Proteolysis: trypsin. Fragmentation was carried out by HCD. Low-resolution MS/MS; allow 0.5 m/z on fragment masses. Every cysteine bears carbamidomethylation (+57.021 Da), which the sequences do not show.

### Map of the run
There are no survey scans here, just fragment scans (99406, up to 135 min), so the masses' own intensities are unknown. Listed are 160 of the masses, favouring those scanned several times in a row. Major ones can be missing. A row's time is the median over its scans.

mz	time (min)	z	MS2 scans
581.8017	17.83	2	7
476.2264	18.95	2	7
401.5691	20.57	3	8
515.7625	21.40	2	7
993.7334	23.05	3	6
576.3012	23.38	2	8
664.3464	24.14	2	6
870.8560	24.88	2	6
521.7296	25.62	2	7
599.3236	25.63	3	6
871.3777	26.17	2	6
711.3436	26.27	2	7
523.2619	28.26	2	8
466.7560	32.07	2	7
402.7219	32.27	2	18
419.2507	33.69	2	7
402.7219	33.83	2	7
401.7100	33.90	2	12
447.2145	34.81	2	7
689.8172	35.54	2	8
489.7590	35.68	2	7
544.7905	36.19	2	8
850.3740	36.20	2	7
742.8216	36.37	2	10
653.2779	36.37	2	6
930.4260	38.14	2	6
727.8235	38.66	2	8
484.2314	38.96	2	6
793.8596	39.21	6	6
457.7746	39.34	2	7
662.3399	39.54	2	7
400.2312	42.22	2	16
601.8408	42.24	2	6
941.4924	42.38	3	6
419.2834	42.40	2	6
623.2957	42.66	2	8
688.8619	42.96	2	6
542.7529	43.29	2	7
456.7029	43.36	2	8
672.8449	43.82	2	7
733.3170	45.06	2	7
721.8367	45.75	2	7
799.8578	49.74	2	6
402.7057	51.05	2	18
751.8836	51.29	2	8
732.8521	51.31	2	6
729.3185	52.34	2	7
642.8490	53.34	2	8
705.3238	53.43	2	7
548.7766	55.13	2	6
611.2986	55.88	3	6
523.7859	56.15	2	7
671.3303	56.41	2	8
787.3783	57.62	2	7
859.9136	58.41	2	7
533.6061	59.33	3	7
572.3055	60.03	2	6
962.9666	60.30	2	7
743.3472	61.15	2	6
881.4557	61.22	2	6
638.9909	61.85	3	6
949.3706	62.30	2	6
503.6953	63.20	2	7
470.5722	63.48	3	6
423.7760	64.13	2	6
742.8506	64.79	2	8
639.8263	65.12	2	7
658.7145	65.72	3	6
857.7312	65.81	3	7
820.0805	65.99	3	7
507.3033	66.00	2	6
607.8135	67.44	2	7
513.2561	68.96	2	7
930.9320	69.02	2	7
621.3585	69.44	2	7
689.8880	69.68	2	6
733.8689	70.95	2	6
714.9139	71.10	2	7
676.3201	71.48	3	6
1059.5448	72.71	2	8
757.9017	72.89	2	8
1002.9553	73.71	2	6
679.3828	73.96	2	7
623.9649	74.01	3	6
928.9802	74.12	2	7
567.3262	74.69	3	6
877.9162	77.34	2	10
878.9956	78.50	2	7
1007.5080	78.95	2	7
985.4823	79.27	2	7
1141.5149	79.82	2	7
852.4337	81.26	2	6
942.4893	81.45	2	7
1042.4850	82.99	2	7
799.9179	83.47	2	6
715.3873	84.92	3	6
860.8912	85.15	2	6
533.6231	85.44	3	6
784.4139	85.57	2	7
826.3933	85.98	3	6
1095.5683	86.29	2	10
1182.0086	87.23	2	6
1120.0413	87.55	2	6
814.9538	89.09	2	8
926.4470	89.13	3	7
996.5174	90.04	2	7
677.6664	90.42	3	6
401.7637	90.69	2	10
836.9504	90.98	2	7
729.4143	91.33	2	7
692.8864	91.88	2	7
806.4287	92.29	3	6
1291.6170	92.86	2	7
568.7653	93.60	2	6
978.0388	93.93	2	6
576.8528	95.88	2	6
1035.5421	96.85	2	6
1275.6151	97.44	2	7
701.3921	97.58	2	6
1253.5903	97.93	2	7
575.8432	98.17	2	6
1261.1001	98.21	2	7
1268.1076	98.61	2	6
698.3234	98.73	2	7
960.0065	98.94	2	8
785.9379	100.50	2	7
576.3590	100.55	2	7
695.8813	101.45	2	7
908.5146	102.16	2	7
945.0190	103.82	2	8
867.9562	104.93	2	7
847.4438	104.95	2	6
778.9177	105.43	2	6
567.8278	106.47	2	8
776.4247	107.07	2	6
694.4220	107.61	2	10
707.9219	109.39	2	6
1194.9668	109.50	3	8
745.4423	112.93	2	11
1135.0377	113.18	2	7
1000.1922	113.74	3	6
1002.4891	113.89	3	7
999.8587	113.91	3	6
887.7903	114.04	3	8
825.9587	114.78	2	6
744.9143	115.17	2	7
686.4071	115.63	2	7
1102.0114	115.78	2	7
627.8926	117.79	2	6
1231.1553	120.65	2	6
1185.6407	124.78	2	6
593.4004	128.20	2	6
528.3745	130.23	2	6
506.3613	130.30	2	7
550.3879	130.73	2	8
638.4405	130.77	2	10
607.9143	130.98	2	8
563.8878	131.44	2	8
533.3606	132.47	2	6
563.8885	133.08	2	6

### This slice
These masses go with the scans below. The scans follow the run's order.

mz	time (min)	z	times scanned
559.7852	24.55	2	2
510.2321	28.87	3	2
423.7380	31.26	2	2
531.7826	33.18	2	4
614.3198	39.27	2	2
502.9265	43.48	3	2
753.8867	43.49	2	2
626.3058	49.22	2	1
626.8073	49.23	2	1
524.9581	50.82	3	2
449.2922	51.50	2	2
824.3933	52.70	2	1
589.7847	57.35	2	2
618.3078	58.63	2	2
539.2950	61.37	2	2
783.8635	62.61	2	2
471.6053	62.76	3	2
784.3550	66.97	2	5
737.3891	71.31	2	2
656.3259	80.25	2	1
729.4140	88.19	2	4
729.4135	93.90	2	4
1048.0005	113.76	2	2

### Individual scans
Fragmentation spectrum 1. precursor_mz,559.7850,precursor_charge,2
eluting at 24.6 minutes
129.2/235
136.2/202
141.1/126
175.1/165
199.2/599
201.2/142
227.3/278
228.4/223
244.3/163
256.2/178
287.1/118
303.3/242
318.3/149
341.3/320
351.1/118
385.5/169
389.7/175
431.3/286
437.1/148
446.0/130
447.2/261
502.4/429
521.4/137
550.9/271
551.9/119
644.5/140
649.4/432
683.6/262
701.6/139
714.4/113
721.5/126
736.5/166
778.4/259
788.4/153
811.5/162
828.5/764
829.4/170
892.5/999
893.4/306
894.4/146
Proposed sequence: LLNEM(ox)AQQR (confident, 99%)
Fragment matches: y1 at 175.1 | a2 at 199.2 | b2 at 227.3 | y2 at 303.3 | b3 at 341.3 | y6 2+ at 389.7 | y3 at 431.3 | y4 at 502.4 | p-H2O 2+ at 550.9 | y5 at 649.4 | y6 at 778.4 | y7 at 892.5 | y7 iso1 at 893.4

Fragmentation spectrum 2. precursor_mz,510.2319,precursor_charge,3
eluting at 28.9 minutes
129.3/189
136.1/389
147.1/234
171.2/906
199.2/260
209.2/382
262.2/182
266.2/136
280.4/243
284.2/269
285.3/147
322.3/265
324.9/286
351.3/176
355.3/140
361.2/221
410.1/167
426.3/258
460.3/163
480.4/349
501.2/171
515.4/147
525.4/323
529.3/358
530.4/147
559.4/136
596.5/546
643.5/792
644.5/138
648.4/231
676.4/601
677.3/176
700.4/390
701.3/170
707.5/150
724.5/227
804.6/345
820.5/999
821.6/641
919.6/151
Proposed sequence: AHAAEYGADPDFHK (confident, 99%)
Fragment matches: y1-H2O at 129.3 | immonium Y at 136.1 | y1 at 147.1 | b2 at 209.2 | b3-H2O at 262.2 | y2-H2O at 266.2 | b3 at 280.4 | y2 at 284.2 | b6 2+ or y5 2+ at 322.3 | b4 at 351.3 | b5 at 480.4 | y9 2+ at 525.4 | y5 at 643.5 | y5 iso1 at 644.5 | b7 at 700.4 | b7 iso1 at 701.3

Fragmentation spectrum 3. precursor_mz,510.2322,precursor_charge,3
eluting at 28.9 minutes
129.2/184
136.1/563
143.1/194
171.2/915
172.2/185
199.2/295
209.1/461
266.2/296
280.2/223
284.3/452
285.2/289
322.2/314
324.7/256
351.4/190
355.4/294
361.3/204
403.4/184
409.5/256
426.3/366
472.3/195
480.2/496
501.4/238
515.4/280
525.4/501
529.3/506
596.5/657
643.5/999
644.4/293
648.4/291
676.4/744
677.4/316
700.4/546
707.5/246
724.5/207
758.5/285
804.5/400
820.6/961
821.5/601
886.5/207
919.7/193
The same precursor as scan 2 and at about the same time. The peaks in common include scan 2's b2, b3, b4, b5, b7, y2, y5 and y9 2+.
Proposed sequence: AHAAEYGADPDFHK (confident, 99%)
Fragment matches: y1-H2O at 129.2 | immonium Y at 136.1 | b2 at 209.1 | y2-H2O at 266.2 | b3 at 280.2 | y2 at 284.3 | b6 2+ or y5 2+ at 322.2 | b4 at 351.4 | b5 at 480.2 | y9 2+ at 525.4 | y4-NH3 at 529.3 | y5 at 643.5 | y5 iso1 at 644.4 | b7 at 700.4 | y6 at 758.5 | y8 or b9 at 886.5

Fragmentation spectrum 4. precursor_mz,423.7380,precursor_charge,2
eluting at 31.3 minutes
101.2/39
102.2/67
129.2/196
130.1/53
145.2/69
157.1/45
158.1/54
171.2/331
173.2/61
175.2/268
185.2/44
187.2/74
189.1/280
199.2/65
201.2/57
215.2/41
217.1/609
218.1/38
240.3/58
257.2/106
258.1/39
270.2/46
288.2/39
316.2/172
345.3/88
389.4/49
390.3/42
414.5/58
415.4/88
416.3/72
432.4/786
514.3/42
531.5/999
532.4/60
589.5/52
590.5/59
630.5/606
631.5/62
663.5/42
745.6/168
Proposed sequence: TDVVSAVR (confident, 99%)
Fragment matches: y1-H2O at 157.1 | y1-NH3 at 158.1 | y1 at 175.2 | a2 at 189.1 | b2-H2O at 199.2 | b2 at 217.1 | y2-NH3 or y5-H2O 2+ at 257.2 | a3 at 288.2 | b3 at 316.2 | y3 at 345.3 | y4 at 432.4 | y5-NH3 at 514.3 | y5 at 531.5 | y5 iso1 at 532.4 | y6 at 630.5 | y6 iso1 at 631.5 | y7 at 745.6

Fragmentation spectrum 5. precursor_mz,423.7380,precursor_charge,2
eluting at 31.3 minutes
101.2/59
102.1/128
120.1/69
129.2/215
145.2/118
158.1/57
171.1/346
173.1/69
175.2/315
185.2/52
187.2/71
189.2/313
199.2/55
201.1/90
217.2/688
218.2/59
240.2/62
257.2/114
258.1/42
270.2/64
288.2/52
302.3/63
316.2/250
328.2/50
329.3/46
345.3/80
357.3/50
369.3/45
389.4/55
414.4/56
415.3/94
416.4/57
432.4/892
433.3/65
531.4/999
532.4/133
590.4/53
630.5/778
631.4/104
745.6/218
Same precursor as scan 4 and at about the same time. The peaks in common include that scan's b2, b3, y1, y3, y4, y5, y6 and y7.
Proposed sequence: TDVVSAVR (confident, 99%)
Fragment matches: y1-NH3 at 158.1 | y1 at 175.2 | a2 at 189.2 | b2-H2O at 199.2 | b2 at 217.2 | y2-NH3 or y5-H2O 2+ at 257.2 | a3 at 288.2 | b3 at 316.2 | y3-NH3 at 328.2 | y3 at 345.3 | y4 at 432.4 | y4 iso1 at 433.3 | y5 at 531.4 | y5 iso1 at 532.4 | y6 at 630.5 | y6 iso1 at 631.4 | y7 at 745.6

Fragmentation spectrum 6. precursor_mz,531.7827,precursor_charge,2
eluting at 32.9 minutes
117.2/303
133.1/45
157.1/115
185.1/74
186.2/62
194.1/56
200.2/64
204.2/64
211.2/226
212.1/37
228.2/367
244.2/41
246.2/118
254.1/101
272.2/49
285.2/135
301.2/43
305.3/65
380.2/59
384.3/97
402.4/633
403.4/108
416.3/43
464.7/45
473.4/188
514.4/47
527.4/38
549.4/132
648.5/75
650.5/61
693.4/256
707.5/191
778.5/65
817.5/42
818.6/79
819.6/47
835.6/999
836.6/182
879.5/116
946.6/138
Proposed sequence: VQGAGTFPTGK (confident, 99%)
Fragment matches: a2 at 200.2 | y2 at 204.2 | b2-NH3 at 211.2 | b2 at 228.2 | b3 at 285.2 | y3 at 305.3 | y4-H2O at 384.3 | y4 at 402.4 | y4 iso1 at 403.4 | y10-H2O 2+ at 473.4 | b6 at 514.4 | y5 at 549.4 | y6 at 650.5 | y7 at 707.5 | y8 at 778.5 | y9-H2O at 817.5 | y9-NH3 at 818.6 | y9-NH3 iso1 at 819.6 | y9 at 835.6 | y9 iso1 at 836.6 | y10-NH3 at 946.6

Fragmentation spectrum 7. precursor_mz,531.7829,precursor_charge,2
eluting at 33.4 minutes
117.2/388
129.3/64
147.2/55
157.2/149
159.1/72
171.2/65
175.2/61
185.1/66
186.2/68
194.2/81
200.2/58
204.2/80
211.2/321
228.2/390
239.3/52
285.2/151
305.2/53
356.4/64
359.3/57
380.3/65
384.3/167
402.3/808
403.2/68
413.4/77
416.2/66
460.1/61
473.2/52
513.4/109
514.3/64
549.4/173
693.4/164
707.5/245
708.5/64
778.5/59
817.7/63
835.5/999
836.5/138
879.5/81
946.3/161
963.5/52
Same precursor as scan 6. Recurring here: that scan's b6, y2, y3, y4, y5, y7, y8 and y9.
Proposed sequence: VQGAGTFPTGK (confident, 99%)
Fragment matches: y1-H2O at 129.3 | y1 at 147.2 | y2-H2O at 186.2 | a2 at 200.2 | y2 at 204.2 | b2-NH3 at 211.2 | b2 at 228.2 | b3 at 285.2 | y3 at 305.2 | b4 at 356.4 | y4-H2O at 384.3 | y4 at 402.3 | y4 iso1 at 403.2 | b5 at 413.4 | b6 at 514.3 | y5 at 549.4 | y7 at 707.5 | y7 iso1 at 708.5 | y8 at 778.5 | y9 at 835.5 | y9 iso1 at 836.5 | y10 at 963.5

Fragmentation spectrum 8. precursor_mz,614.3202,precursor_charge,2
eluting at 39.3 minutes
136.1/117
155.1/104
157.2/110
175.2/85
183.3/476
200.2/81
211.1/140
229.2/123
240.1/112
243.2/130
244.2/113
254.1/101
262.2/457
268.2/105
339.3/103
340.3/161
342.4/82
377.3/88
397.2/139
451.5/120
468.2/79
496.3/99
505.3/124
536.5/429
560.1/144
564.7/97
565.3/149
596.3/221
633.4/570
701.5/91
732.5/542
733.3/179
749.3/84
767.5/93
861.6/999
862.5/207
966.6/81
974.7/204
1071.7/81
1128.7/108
Proposed sequence: VGPIEVQQDSR (confident, 99%)
Fragment matches: b2 at 157.2 | y1 at 175.2 | b3 at 254.1 | y2 at 262.2 | a4 at 339.3 | y3 at 377.3 | a5 at 468.2 | b5 at 496.3 | y4 at 505.3 | y9 2+ at 536.5 | y5 at 633.4 | y6 at 732.5 | y6 iso1 at 733.3 | y7 at 861.6 | y7 iso1 at 862.5 | b9 at 966.6 | y8 at 974.7 | y9 at 1071.7 | y10 at 1128.7

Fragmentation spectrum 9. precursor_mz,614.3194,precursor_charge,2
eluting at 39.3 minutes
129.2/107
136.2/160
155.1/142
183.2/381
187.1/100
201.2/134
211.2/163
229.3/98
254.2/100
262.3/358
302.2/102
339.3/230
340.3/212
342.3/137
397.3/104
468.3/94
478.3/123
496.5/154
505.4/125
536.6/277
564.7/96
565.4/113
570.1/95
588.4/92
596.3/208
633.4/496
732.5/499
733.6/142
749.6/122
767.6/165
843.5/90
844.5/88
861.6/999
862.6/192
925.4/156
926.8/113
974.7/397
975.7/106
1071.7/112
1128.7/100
Same precursor as scan 8 and at about the same time. Shared peaks include that scan's y4, y5, y6, y7, y8, y9, y9 2+ and y10.
Proposed sequence: VGPIEVQQDSR (confident, 99%)
Fragment matches: a2 at 129.2 | b3 at 254.2 | y2 at 262.3 | b5 at 496.5 | y4 at 505.4 | y9 2+ at 536.6 | y5 at 633.4 | y6 at 732.5 | y6 iso1 at 733.6 | y7 at 861.6 | y7 iso1 at 862.6 | y8 at 974.7 | y8 iso1 at 975.7 | y9 at 1071.7 | y10 at 1128.7

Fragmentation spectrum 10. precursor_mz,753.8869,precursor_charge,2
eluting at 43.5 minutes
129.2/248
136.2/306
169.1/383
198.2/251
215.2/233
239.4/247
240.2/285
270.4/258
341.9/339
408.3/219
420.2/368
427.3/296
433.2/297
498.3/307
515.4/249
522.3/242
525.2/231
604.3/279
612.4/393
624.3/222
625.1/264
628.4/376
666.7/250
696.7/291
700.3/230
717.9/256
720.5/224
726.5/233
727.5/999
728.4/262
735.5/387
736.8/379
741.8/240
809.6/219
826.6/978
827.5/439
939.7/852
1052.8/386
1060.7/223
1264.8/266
Proposed sequence: GQGPDLIVTQAHDR (confident, 99%)
Fragment matches: a3 at 215.2 | y3 at 427.3 | y4 at 498.3 | y6 at 727.5 | y6 iso1 at 728.4 | y7-NH3 at 809.6 | y7 at 826.6 | y7 iso1 at 827.5 | y8 at 939.7 | y9 at 1052.8 | y11 at 1264.8

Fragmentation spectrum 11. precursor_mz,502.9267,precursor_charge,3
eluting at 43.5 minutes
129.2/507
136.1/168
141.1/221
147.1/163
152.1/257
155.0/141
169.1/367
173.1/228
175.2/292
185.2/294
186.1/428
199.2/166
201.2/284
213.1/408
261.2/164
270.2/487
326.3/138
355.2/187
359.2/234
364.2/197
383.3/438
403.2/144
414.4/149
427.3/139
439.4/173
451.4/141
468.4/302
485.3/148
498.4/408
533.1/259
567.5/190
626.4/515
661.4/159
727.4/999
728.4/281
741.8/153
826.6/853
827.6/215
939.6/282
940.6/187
Same neutral mass as scan 10, in a different charge state and at about the same time. The peaks in common include that scan's y3, y4, y6, y7 and y8.
Proposed sequence: GQGPDLIVTQAHDR (confident, 99%)
Fragment matches: b2-NH3 at 169.1 | y1 at 175.2 | b2 at 186.1 | y6 2+ at 364.2 | y3 at 427.3 | y4 at 498.4 | y5 at 626.4 | y12 2+ at 661.4 | y6 at 727.4 | y6 iso1 at 728.4 | y7 at 826.6 | y7 iso1 at 827.6 | y8 at 939.6 | y8 iso1 at 940.6

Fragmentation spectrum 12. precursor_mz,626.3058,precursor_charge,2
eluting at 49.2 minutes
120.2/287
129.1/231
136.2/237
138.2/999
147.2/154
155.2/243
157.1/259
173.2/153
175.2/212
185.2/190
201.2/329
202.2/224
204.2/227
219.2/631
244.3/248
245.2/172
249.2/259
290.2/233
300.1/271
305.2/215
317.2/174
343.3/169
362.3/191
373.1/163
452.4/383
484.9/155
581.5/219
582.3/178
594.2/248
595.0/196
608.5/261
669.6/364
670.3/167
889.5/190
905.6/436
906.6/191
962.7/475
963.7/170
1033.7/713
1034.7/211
Proposed sequence: AM(ox)AGPNIEFTGK (confident, 99%)
Fragment matches: immonium F at 120.2 | y1-H2O at 129.1 | y1 at 147.2 | b2-H2O at 201.2 | y2 at 204.2 | b2 at 219.2 | b3 at 290.2 | y3 at 305.2 | y4 at 452.4 | y5 at 581.5 | y8 at 905.6 | y8 iso1 at 906.6 | y9 at 962.7 | y9 iso1 at 963.7 | y10 at 1033.7 | y10 iso1 at 1034.7

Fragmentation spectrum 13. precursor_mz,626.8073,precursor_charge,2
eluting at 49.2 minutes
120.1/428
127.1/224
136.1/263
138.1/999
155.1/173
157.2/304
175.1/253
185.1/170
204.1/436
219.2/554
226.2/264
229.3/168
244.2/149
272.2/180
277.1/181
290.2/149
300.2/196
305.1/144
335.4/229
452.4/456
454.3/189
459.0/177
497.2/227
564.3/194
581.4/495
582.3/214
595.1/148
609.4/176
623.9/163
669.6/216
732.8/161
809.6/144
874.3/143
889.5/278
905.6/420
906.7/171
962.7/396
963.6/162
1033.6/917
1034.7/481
Proposed sequence: AM(ox)AGPNIEFTGK at M+1 (confident, 99%)
Fragment matches: immonium F at 120.1 | y2 at 204.1 | b2 at 219.2 | b3-H2O at 272.2 | b3 at 290.2 | y4 at 452.4 | y5-NH3 at 564.3 | y5 at 581.4 | y5 iso1 at 582.3 | y8 at 905.6 | y8 iso1 at 906.7 | y9 at 962.7 | y9 iso1 at 963.6 | y10 at 1033.6 | y10 iso1 at 1034.7

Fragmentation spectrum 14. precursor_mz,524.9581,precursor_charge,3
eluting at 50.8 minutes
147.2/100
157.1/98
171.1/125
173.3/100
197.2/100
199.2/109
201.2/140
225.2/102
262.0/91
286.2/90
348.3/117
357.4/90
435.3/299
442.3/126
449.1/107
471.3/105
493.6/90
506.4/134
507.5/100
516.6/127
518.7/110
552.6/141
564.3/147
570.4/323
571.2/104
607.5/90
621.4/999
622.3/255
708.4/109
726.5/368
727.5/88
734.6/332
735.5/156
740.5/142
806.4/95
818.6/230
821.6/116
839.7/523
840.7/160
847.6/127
Proposed sequence: VGKGEVVGLIGESGSGK (confident, 99%)
Fragment matches: y1 at 147.2 | b2 at 157.1 | y4 at 348.3 | y5 at 435.3 | b5 at 471.3 | y6 at 564.3 | y7 at 621.4 | y7 iso1 at 622.3 | b8 at 726.5 | b8 iso1 at 727.5 | y8 at 734.6 | y8 iso1 at 735.5 | b9-H2O at 821.6 | b9 at 839.7 | b9 iso1 at 840.7 | y9 at 847.6

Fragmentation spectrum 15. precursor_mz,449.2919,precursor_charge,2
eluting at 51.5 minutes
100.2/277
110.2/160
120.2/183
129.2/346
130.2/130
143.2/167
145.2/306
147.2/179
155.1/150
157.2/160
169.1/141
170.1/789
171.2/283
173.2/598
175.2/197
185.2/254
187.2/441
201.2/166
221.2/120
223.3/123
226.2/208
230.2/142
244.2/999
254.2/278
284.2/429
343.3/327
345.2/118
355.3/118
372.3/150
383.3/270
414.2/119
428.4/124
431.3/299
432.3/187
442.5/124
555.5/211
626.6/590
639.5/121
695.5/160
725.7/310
Proposed sequence: ATVALVVPK (confident, 99%)
Fragment matches: y1-H2O at 129.2 | a2 at 145.2 | y1 at 147.2 | b2-H2O at 155.1 | b2 at 173.2 | y2-H2O at 226.2 | y2 or a3 at 244.2 | b3-H2O at 254.2 | y3 or b4 at 343.3 | y4 at 442.5 | y5 or b6 at 555.5 | y6 at 626.6 | y7 at 725.7

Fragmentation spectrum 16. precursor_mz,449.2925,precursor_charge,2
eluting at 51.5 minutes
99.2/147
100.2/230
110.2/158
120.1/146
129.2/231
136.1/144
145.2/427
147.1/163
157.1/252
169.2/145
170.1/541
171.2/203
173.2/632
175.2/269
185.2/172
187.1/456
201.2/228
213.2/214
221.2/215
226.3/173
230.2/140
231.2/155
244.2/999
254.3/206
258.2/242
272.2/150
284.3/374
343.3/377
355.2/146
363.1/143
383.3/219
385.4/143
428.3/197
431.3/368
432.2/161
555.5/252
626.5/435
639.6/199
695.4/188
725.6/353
The same precursor as scan 15 and at about the same time. The peaks in common include that scan's b2, y1, y6 and y7.
Proposed sequence: ATVALVVPK (confident, 99%)
Fragment matches: y1-H2O at 129.2 | a2 at 145.2 | y1 at 147.1 | b2 at 173.2 | y2-H2O at 226.3 | y2 or a3 at 244.2 | b3 at 272.2 | b4 or y3 at 343.3 | a5 at 428.3 | y5 at 555.5 | y6 at 626.5 | y7 at 725.6

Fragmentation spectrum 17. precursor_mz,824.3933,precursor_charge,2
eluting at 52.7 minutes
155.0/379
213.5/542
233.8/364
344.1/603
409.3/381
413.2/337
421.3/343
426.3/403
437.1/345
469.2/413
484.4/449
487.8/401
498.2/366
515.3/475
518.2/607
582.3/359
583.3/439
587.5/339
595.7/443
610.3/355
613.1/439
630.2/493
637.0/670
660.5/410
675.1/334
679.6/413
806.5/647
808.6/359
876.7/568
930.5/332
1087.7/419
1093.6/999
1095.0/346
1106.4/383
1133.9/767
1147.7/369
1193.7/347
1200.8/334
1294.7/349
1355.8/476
Proposed sequence: YEQLTHMDVVEQR (probable, 90%)
Fragment matches: b3 at 421.3 | y7 at 876.7 | y11 at 1355.8

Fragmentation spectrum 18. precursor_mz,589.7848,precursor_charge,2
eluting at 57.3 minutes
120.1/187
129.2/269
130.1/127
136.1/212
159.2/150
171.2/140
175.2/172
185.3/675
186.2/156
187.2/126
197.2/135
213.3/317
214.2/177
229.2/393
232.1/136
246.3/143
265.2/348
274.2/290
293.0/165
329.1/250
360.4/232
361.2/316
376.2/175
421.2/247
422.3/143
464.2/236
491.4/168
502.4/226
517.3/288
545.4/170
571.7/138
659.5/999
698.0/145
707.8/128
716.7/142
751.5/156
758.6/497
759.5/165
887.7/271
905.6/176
Proposed sequence: SWM(ox)VGLQEGR (confident, 99%)
Fragment matches: immonium W at 159.2 | y1 at 175.2 | y2 at 232.1 | a2 at 246.3 | b2 at 274.2 | y3 at 361.2 | b3 at 421.2 | b4-H2O at 502.4 | y6 at 659.5 | y7 at 758.6 | y7 iso1 at 759.5 | y8 at 905.6

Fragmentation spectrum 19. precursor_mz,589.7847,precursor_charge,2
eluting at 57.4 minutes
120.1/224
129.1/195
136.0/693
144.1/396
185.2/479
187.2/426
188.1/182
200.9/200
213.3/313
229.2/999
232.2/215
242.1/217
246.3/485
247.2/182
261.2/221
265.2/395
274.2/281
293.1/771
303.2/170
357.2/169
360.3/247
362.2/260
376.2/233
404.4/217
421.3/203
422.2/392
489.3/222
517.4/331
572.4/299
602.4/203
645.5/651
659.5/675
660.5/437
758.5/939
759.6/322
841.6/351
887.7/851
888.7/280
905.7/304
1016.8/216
Same precursor as scan 18 and at about the same time. Shared peaks include scan 18's b2, b3, y2, y6, y7 and y8.
Proposed sequence: SWM(ox)VGLQEGR (confident, 99%)
Fragment matches: y2 at 232.2 | a2 at 246.3 | b2 at 274.2 | b3 at 421.3 | y4 at 489.3 | y5 at 602.4 | y6 at 659.5 | y7 at 758.5 | y7 iso1 at 759.6 | y8 at 905.7

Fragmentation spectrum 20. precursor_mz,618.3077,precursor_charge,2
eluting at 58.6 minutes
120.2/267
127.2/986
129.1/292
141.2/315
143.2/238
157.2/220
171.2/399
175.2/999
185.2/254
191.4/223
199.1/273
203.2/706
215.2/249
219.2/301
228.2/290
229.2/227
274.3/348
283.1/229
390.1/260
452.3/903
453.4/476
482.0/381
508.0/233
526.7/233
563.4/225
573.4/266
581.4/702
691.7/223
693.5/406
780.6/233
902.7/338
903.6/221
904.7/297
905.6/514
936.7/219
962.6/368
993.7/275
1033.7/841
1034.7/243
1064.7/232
Relative to scan 12, this peptide measures about 16.00 Da lighter. Recurring here: that scan's y4, y5, y8, y9 and y10. Moved by the same mass: that scan's b2 to 203.2, b3 to 274.3.
Proposed sequence: AMAGPNIEFTGK (probable, 90%)
Fragment matches: immonium F at 120.2 | a2 at 175.2 | b2-H2O at 185.2 | b2 at 203.2 | b3 at 274.3 | y4 at 452.3 | y9 2+ at 482.0 | y5-H2O at 563.4 | y5 at 581.4 | y8 at 905.6 | y9 at 962.6 | y10 at 1033.7 | y10 iso1 at 1034.7

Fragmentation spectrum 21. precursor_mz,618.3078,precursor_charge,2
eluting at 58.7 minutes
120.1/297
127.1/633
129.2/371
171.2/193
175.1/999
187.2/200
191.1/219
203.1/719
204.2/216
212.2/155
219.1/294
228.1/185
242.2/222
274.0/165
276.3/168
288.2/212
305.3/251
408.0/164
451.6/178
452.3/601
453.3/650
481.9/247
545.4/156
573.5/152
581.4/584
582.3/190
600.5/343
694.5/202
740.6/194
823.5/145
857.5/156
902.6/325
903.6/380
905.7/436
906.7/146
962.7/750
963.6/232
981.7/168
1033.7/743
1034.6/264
Same precursor as scan 20 and at about the same time. The peaks in common include that scan's b2, b3, y4, y5, y8, y9, y9 2+ and y10.
Proposed sequence: AMAGPNIEFTGK (confident, 99%)
Fragment matches: immonium F at 120.1 | y1-H2O at 129.2 | a2 at 175.1 | y2-NH3 at 187.2 | b2 at 203.1 | b3 at 274.0 | y3-NH3 at 288.2 | y3 at 305.3 | y4 at 452.3 | y8 2+ at 453.3 | y9 2+ at 481.9 | y5 at 581.4 | y5 iso1 at 582.3 | y6 at 694.5 | y8 at 905.7 | y8 iso1 at 906.7 | y9 at 962.7 | y9 iso1 at 963.6 | y10 at 1033.7 | y10 iso1 at 1034.6

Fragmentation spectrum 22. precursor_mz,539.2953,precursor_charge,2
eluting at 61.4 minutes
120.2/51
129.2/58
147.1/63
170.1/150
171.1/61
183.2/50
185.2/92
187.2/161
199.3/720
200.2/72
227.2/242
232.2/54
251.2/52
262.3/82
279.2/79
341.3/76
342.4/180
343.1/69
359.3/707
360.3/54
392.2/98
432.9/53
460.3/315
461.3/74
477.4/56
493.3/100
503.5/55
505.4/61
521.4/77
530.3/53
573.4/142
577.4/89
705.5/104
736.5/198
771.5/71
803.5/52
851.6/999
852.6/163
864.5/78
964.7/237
Proposed sequence: LLDYITPDK (confident, 99%)
Fragment matches: y1-H2O at 129.2 | y1 at 147.1 | a2 at 199.3 | b2 at 227.2 | y2 at 262.3 | y3-H2O at 341.3 | b3 at 342.4 | y3 at 359.3 | y3 iso1 at 360.3 | y4 at 460.3 | y4 iso1 at 461.3 | a4 at 477.4 | b4 at 505.4 | y5 at 573.4 | y6 at 736.5 | y7 at 851.6 | y7 iso1 at 852.6 | y8 at 964.7

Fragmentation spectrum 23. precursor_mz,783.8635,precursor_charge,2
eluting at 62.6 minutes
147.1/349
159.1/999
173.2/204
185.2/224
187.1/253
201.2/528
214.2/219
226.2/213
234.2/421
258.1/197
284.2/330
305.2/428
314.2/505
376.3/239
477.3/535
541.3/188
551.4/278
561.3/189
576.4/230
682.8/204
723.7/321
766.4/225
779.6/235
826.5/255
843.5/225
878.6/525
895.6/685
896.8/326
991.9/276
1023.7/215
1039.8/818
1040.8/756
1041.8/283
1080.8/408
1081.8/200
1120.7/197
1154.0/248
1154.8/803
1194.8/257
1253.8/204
Proposed sequence: ADWNGQGDFVTAASK (confident, 99%)
Fragment matches: y1 at 147.1 | b2 at 187.1 | y2 at 234.2 | y3 at 305.2 | y4 at 376.3 | y5 at 477.3 | y6 at 576.4 | y7 at 723.7 | b8-H2O at 826.5 | y9 at 895.6 | y9 iso1 at 896.8 | y10 at 1023.7 | y11 at 1080.8 | y11 iso1 at 1081.8 | y12 at 1194.8

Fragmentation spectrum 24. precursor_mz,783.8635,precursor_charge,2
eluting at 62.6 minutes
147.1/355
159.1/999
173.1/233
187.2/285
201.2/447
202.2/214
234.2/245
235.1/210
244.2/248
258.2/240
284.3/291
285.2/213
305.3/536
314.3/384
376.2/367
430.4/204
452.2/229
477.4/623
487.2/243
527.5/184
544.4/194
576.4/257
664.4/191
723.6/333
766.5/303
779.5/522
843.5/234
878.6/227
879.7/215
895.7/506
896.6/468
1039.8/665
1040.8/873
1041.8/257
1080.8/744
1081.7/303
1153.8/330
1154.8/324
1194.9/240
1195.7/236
The same precursor as scan 23 and at about the same time. The peaks in common include scan 23's y3, y4, y5, y6, y7, y9, y11 and y12.
Proposed sequence: ADWNGQGDFVTAASK (confident, 99%)
Fragment matches: y1 at 147.1 | b2 at 187.2 | y2 at 234.2 | y3 at 305.3 | y4 at 376.2 | y5 at 477.4 | b4 at 487.2 | b5-NH3 at 527.5 | b5 at 544.4 | y6 at 576.4 | y7 at 723.6 | y9-NH3 at 878.6 | y9 at 895.7 | y11 at 1080.8 | y11 iso1 at 1081.7 | y12 at 1194.9

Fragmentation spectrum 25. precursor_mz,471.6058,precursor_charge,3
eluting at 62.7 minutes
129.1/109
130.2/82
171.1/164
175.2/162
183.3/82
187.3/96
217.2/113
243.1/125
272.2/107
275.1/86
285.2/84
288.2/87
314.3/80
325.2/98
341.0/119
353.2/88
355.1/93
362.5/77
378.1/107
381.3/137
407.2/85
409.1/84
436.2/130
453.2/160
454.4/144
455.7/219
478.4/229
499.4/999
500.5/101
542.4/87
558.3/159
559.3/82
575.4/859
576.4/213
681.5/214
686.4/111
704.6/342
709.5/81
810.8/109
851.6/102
Proposed sequence: RLTQPLEPFVGR (confident, 99%)
Fragment matches: y1 at 175.2 | y5 2+ at 288.2 | y3-NH3 at 314.3 | y4 at 478.4 | b4 at 499.4 | b4 iso1 at 500.5 | y5 at 575.4 | y5 iso1 at 576.4 | y6-H2O at 686.4 | y6 at 704.6 | b6 at 709.5

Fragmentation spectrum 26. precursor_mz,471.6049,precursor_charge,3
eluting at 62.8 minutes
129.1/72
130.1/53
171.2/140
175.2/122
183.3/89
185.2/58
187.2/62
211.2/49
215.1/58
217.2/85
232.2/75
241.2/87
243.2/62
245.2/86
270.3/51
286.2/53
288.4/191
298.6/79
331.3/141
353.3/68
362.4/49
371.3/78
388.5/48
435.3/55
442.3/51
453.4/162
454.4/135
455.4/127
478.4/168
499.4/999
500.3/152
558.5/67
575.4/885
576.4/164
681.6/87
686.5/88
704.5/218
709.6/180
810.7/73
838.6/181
The same precursor as scan 25 and at about the same time. The peaks in common include that scan's b4, b6, y1, y4, y5, y5 2+ and y6.
Proposed sequence: RLTQPLEPFVGR (confident, 99%)
Fragment matches: a1 at 129.1 | y1 at 175.2 | y2-NH3 at 215.1 | y2 at 232.2 | b2 at 270.3 | y5 2+ at 288.4 | y3 at 331.3 | b3 at 371.3 | y4 at 478.4 | b4 at 499.4 | b4 iso1 at 500.3 | y5 at 575.4 | y5 iso1 at 576.4 | y6-H2O at 686.5 | y6 at 704.5 | b6 at 709.6 | b7 at 838.6

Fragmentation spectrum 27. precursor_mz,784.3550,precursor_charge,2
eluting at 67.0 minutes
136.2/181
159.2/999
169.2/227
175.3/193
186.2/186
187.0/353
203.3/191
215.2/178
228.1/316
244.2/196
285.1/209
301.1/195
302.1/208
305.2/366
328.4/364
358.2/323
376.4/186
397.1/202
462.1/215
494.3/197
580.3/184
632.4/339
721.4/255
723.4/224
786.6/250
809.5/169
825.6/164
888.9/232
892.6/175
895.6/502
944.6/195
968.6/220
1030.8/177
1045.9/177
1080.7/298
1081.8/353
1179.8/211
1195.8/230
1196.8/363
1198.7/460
Relative to scan 23, the neutral mass is about 0.98 Da heavier. The peaks in common include that scan's b2, y3, y4, y7, y9 and y11.
Proposed sequence: ADWN(deam)GQGDFVTAASK (probable, 95%); ADWNGQ(deam)GDFVTAASK (unlikely, 5%)
These differ only in where the modification sits.
Fragment matches for the first candidate: immonium W at 159.2 | b2-H2O at 169.2 | b2 at 187.0 | y3 at 305.2 | y4 at 376.4 | y7 at 723.4 | y9 at 895.6 | y11 at 1080.7 | y12 at 1195.8

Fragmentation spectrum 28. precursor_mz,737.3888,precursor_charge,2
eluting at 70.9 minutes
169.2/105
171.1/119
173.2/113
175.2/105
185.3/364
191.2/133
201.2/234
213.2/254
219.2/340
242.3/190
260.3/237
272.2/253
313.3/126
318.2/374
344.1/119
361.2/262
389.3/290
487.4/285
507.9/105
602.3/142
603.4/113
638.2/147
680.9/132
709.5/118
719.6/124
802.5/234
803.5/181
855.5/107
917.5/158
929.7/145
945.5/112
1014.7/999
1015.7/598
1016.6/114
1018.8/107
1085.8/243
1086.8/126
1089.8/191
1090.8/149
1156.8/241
Proposed sequence: AFVAAPDGVQELTR (confident, 99%)
Fragment matches: y1 at 175.2 | a2 at 191.2 | b2-H2O at 201.2 | b2 at 219.2 | b3 at 318.2 | b4 or y3 at 389.3 | y9 2+ at 507.9 | y7 at 802.5 | y8 at 917.5 | y9 at 1014.7 | y9 iso1 at 1015.7 | y11 at 1156.8

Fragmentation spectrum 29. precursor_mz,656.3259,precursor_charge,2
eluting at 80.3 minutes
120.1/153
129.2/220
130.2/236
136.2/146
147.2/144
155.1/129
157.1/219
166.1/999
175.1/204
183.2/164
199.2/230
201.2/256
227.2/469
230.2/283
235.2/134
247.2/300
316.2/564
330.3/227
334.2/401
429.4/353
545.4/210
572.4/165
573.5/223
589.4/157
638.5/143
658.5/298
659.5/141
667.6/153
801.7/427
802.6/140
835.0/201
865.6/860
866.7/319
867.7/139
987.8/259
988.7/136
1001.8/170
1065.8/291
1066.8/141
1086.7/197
Proposed sequence: none found

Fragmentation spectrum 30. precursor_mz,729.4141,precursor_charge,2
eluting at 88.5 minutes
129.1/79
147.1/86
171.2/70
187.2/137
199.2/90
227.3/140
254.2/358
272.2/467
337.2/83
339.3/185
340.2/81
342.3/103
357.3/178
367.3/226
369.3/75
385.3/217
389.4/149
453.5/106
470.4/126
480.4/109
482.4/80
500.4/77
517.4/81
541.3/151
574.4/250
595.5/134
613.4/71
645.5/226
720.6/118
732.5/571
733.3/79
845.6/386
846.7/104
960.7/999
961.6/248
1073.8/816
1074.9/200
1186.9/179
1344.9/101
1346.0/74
Proposed sequence: IGTLLDLSAGQLEK (confident, 99%)
Fragment matches: y1-H2O at 129.1 | y1 at 147.1 | b2 at 171.2 | b3-H2O at 254.2 | b3 at 272.2 | a4 at 357.3 | b4-H2O at 367.3 | b4 at 385.3 | y3 at 389.4 | a5 at 470.4 | b5-H2O at 480.4 | y4-NH3 at 500.4 | y4 at 517.4 | y5 at 574.4 | b6-H2O at 595.5 | b6 at 613.4 | y6 at 645.5 | p-H2O 2+ at 720.6 | y7 at 732.5 | y7 iso1 at 733.3 | y8 at 845.6 | y8 iso1 at 846.7 | y9 at 960.7 | y9 iso1 at 961.6 | y10 at 1073.8 | y10 iso1 at 1074.9 | y11 at 1186.9 | y13 at 1344.9 | y13 iso1 at 1346.0

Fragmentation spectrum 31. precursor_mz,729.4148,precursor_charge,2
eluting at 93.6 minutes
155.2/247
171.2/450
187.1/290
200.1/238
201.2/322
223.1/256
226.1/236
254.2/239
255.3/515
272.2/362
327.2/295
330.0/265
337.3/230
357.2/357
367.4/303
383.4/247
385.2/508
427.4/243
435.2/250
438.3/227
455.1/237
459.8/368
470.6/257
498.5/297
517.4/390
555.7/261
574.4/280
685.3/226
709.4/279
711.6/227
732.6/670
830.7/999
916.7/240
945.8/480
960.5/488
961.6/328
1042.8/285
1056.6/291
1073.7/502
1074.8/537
Same precursor as scan 30, but 5 min later. Shared peaks include scan 30's b2, b3, b4, y4, y5, y7, y9 and y10.
Proposed sequence: IGTLLDLSAGQLEK (confident, 99%)
Fragment matches: b2 at 171.2 | b3-H2O at 254.2 | b3 at 272.2 | b4 at 385.2 | a5 at 470.6 | b5 at 498.5 | y4 at 517.4 | y5 at 574.4 | y7 at 732.6 | y9 at 960.5 | y9 iso1 at 961.6 | y10-NH3 at 1056.6 | y10 at 1073.7

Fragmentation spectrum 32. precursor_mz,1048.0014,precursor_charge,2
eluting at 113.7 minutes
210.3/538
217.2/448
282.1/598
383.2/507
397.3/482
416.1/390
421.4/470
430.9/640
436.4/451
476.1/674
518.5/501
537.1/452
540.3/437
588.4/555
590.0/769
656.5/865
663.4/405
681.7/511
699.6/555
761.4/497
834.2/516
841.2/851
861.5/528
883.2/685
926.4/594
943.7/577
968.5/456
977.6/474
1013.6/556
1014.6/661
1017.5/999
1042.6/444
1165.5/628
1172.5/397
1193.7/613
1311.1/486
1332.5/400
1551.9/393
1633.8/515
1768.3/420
Proposed sequence: no reliable match

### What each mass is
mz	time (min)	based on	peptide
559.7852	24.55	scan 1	LLNEM(ox)AQQR
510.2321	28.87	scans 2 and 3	AHAAEYGADPDFHK
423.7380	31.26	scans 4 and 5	TDVVSAVR
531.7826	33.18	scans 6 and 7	VQGAGTFPTGK
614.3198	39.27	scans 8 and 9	VGPIEVQQDSR
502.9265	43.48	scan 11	GQGPDLIVTQAHDR
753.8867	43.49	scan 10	GQGPDLIVTQAHDR
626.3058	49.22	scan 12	AM(ox)AGPNIEFTGK
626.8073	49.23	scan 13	AM(ox)AGPNIEFTGK at M+1
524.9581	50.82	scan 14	VGKGEVVGLIGESGSGK
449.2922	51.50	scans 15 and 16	ATVALVVPK
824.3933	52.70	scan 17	YEQLTHMDVVEQR
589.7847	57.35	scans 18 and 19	SWM(ox)VGLQEGR
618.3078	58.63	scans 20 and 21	AMAGPNIEFTGK
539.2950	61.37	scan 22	LLDYITPDK
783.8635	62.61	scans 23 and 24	ADWNGQGDFVTAASK
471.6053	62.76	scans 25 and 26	RLTQPLEPFVGR
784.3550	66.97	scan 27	ADWN(deam)GQGDFVTAASK (site uncertain)
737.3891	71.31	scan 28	AFVAAPDGVQELTR
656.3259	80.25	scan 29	unlabelled
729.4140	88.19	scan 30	IGTLLDLSAGQLEK
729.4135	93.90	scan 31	IGTLLDLSAGQLEK
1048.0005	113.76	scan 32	unlabelled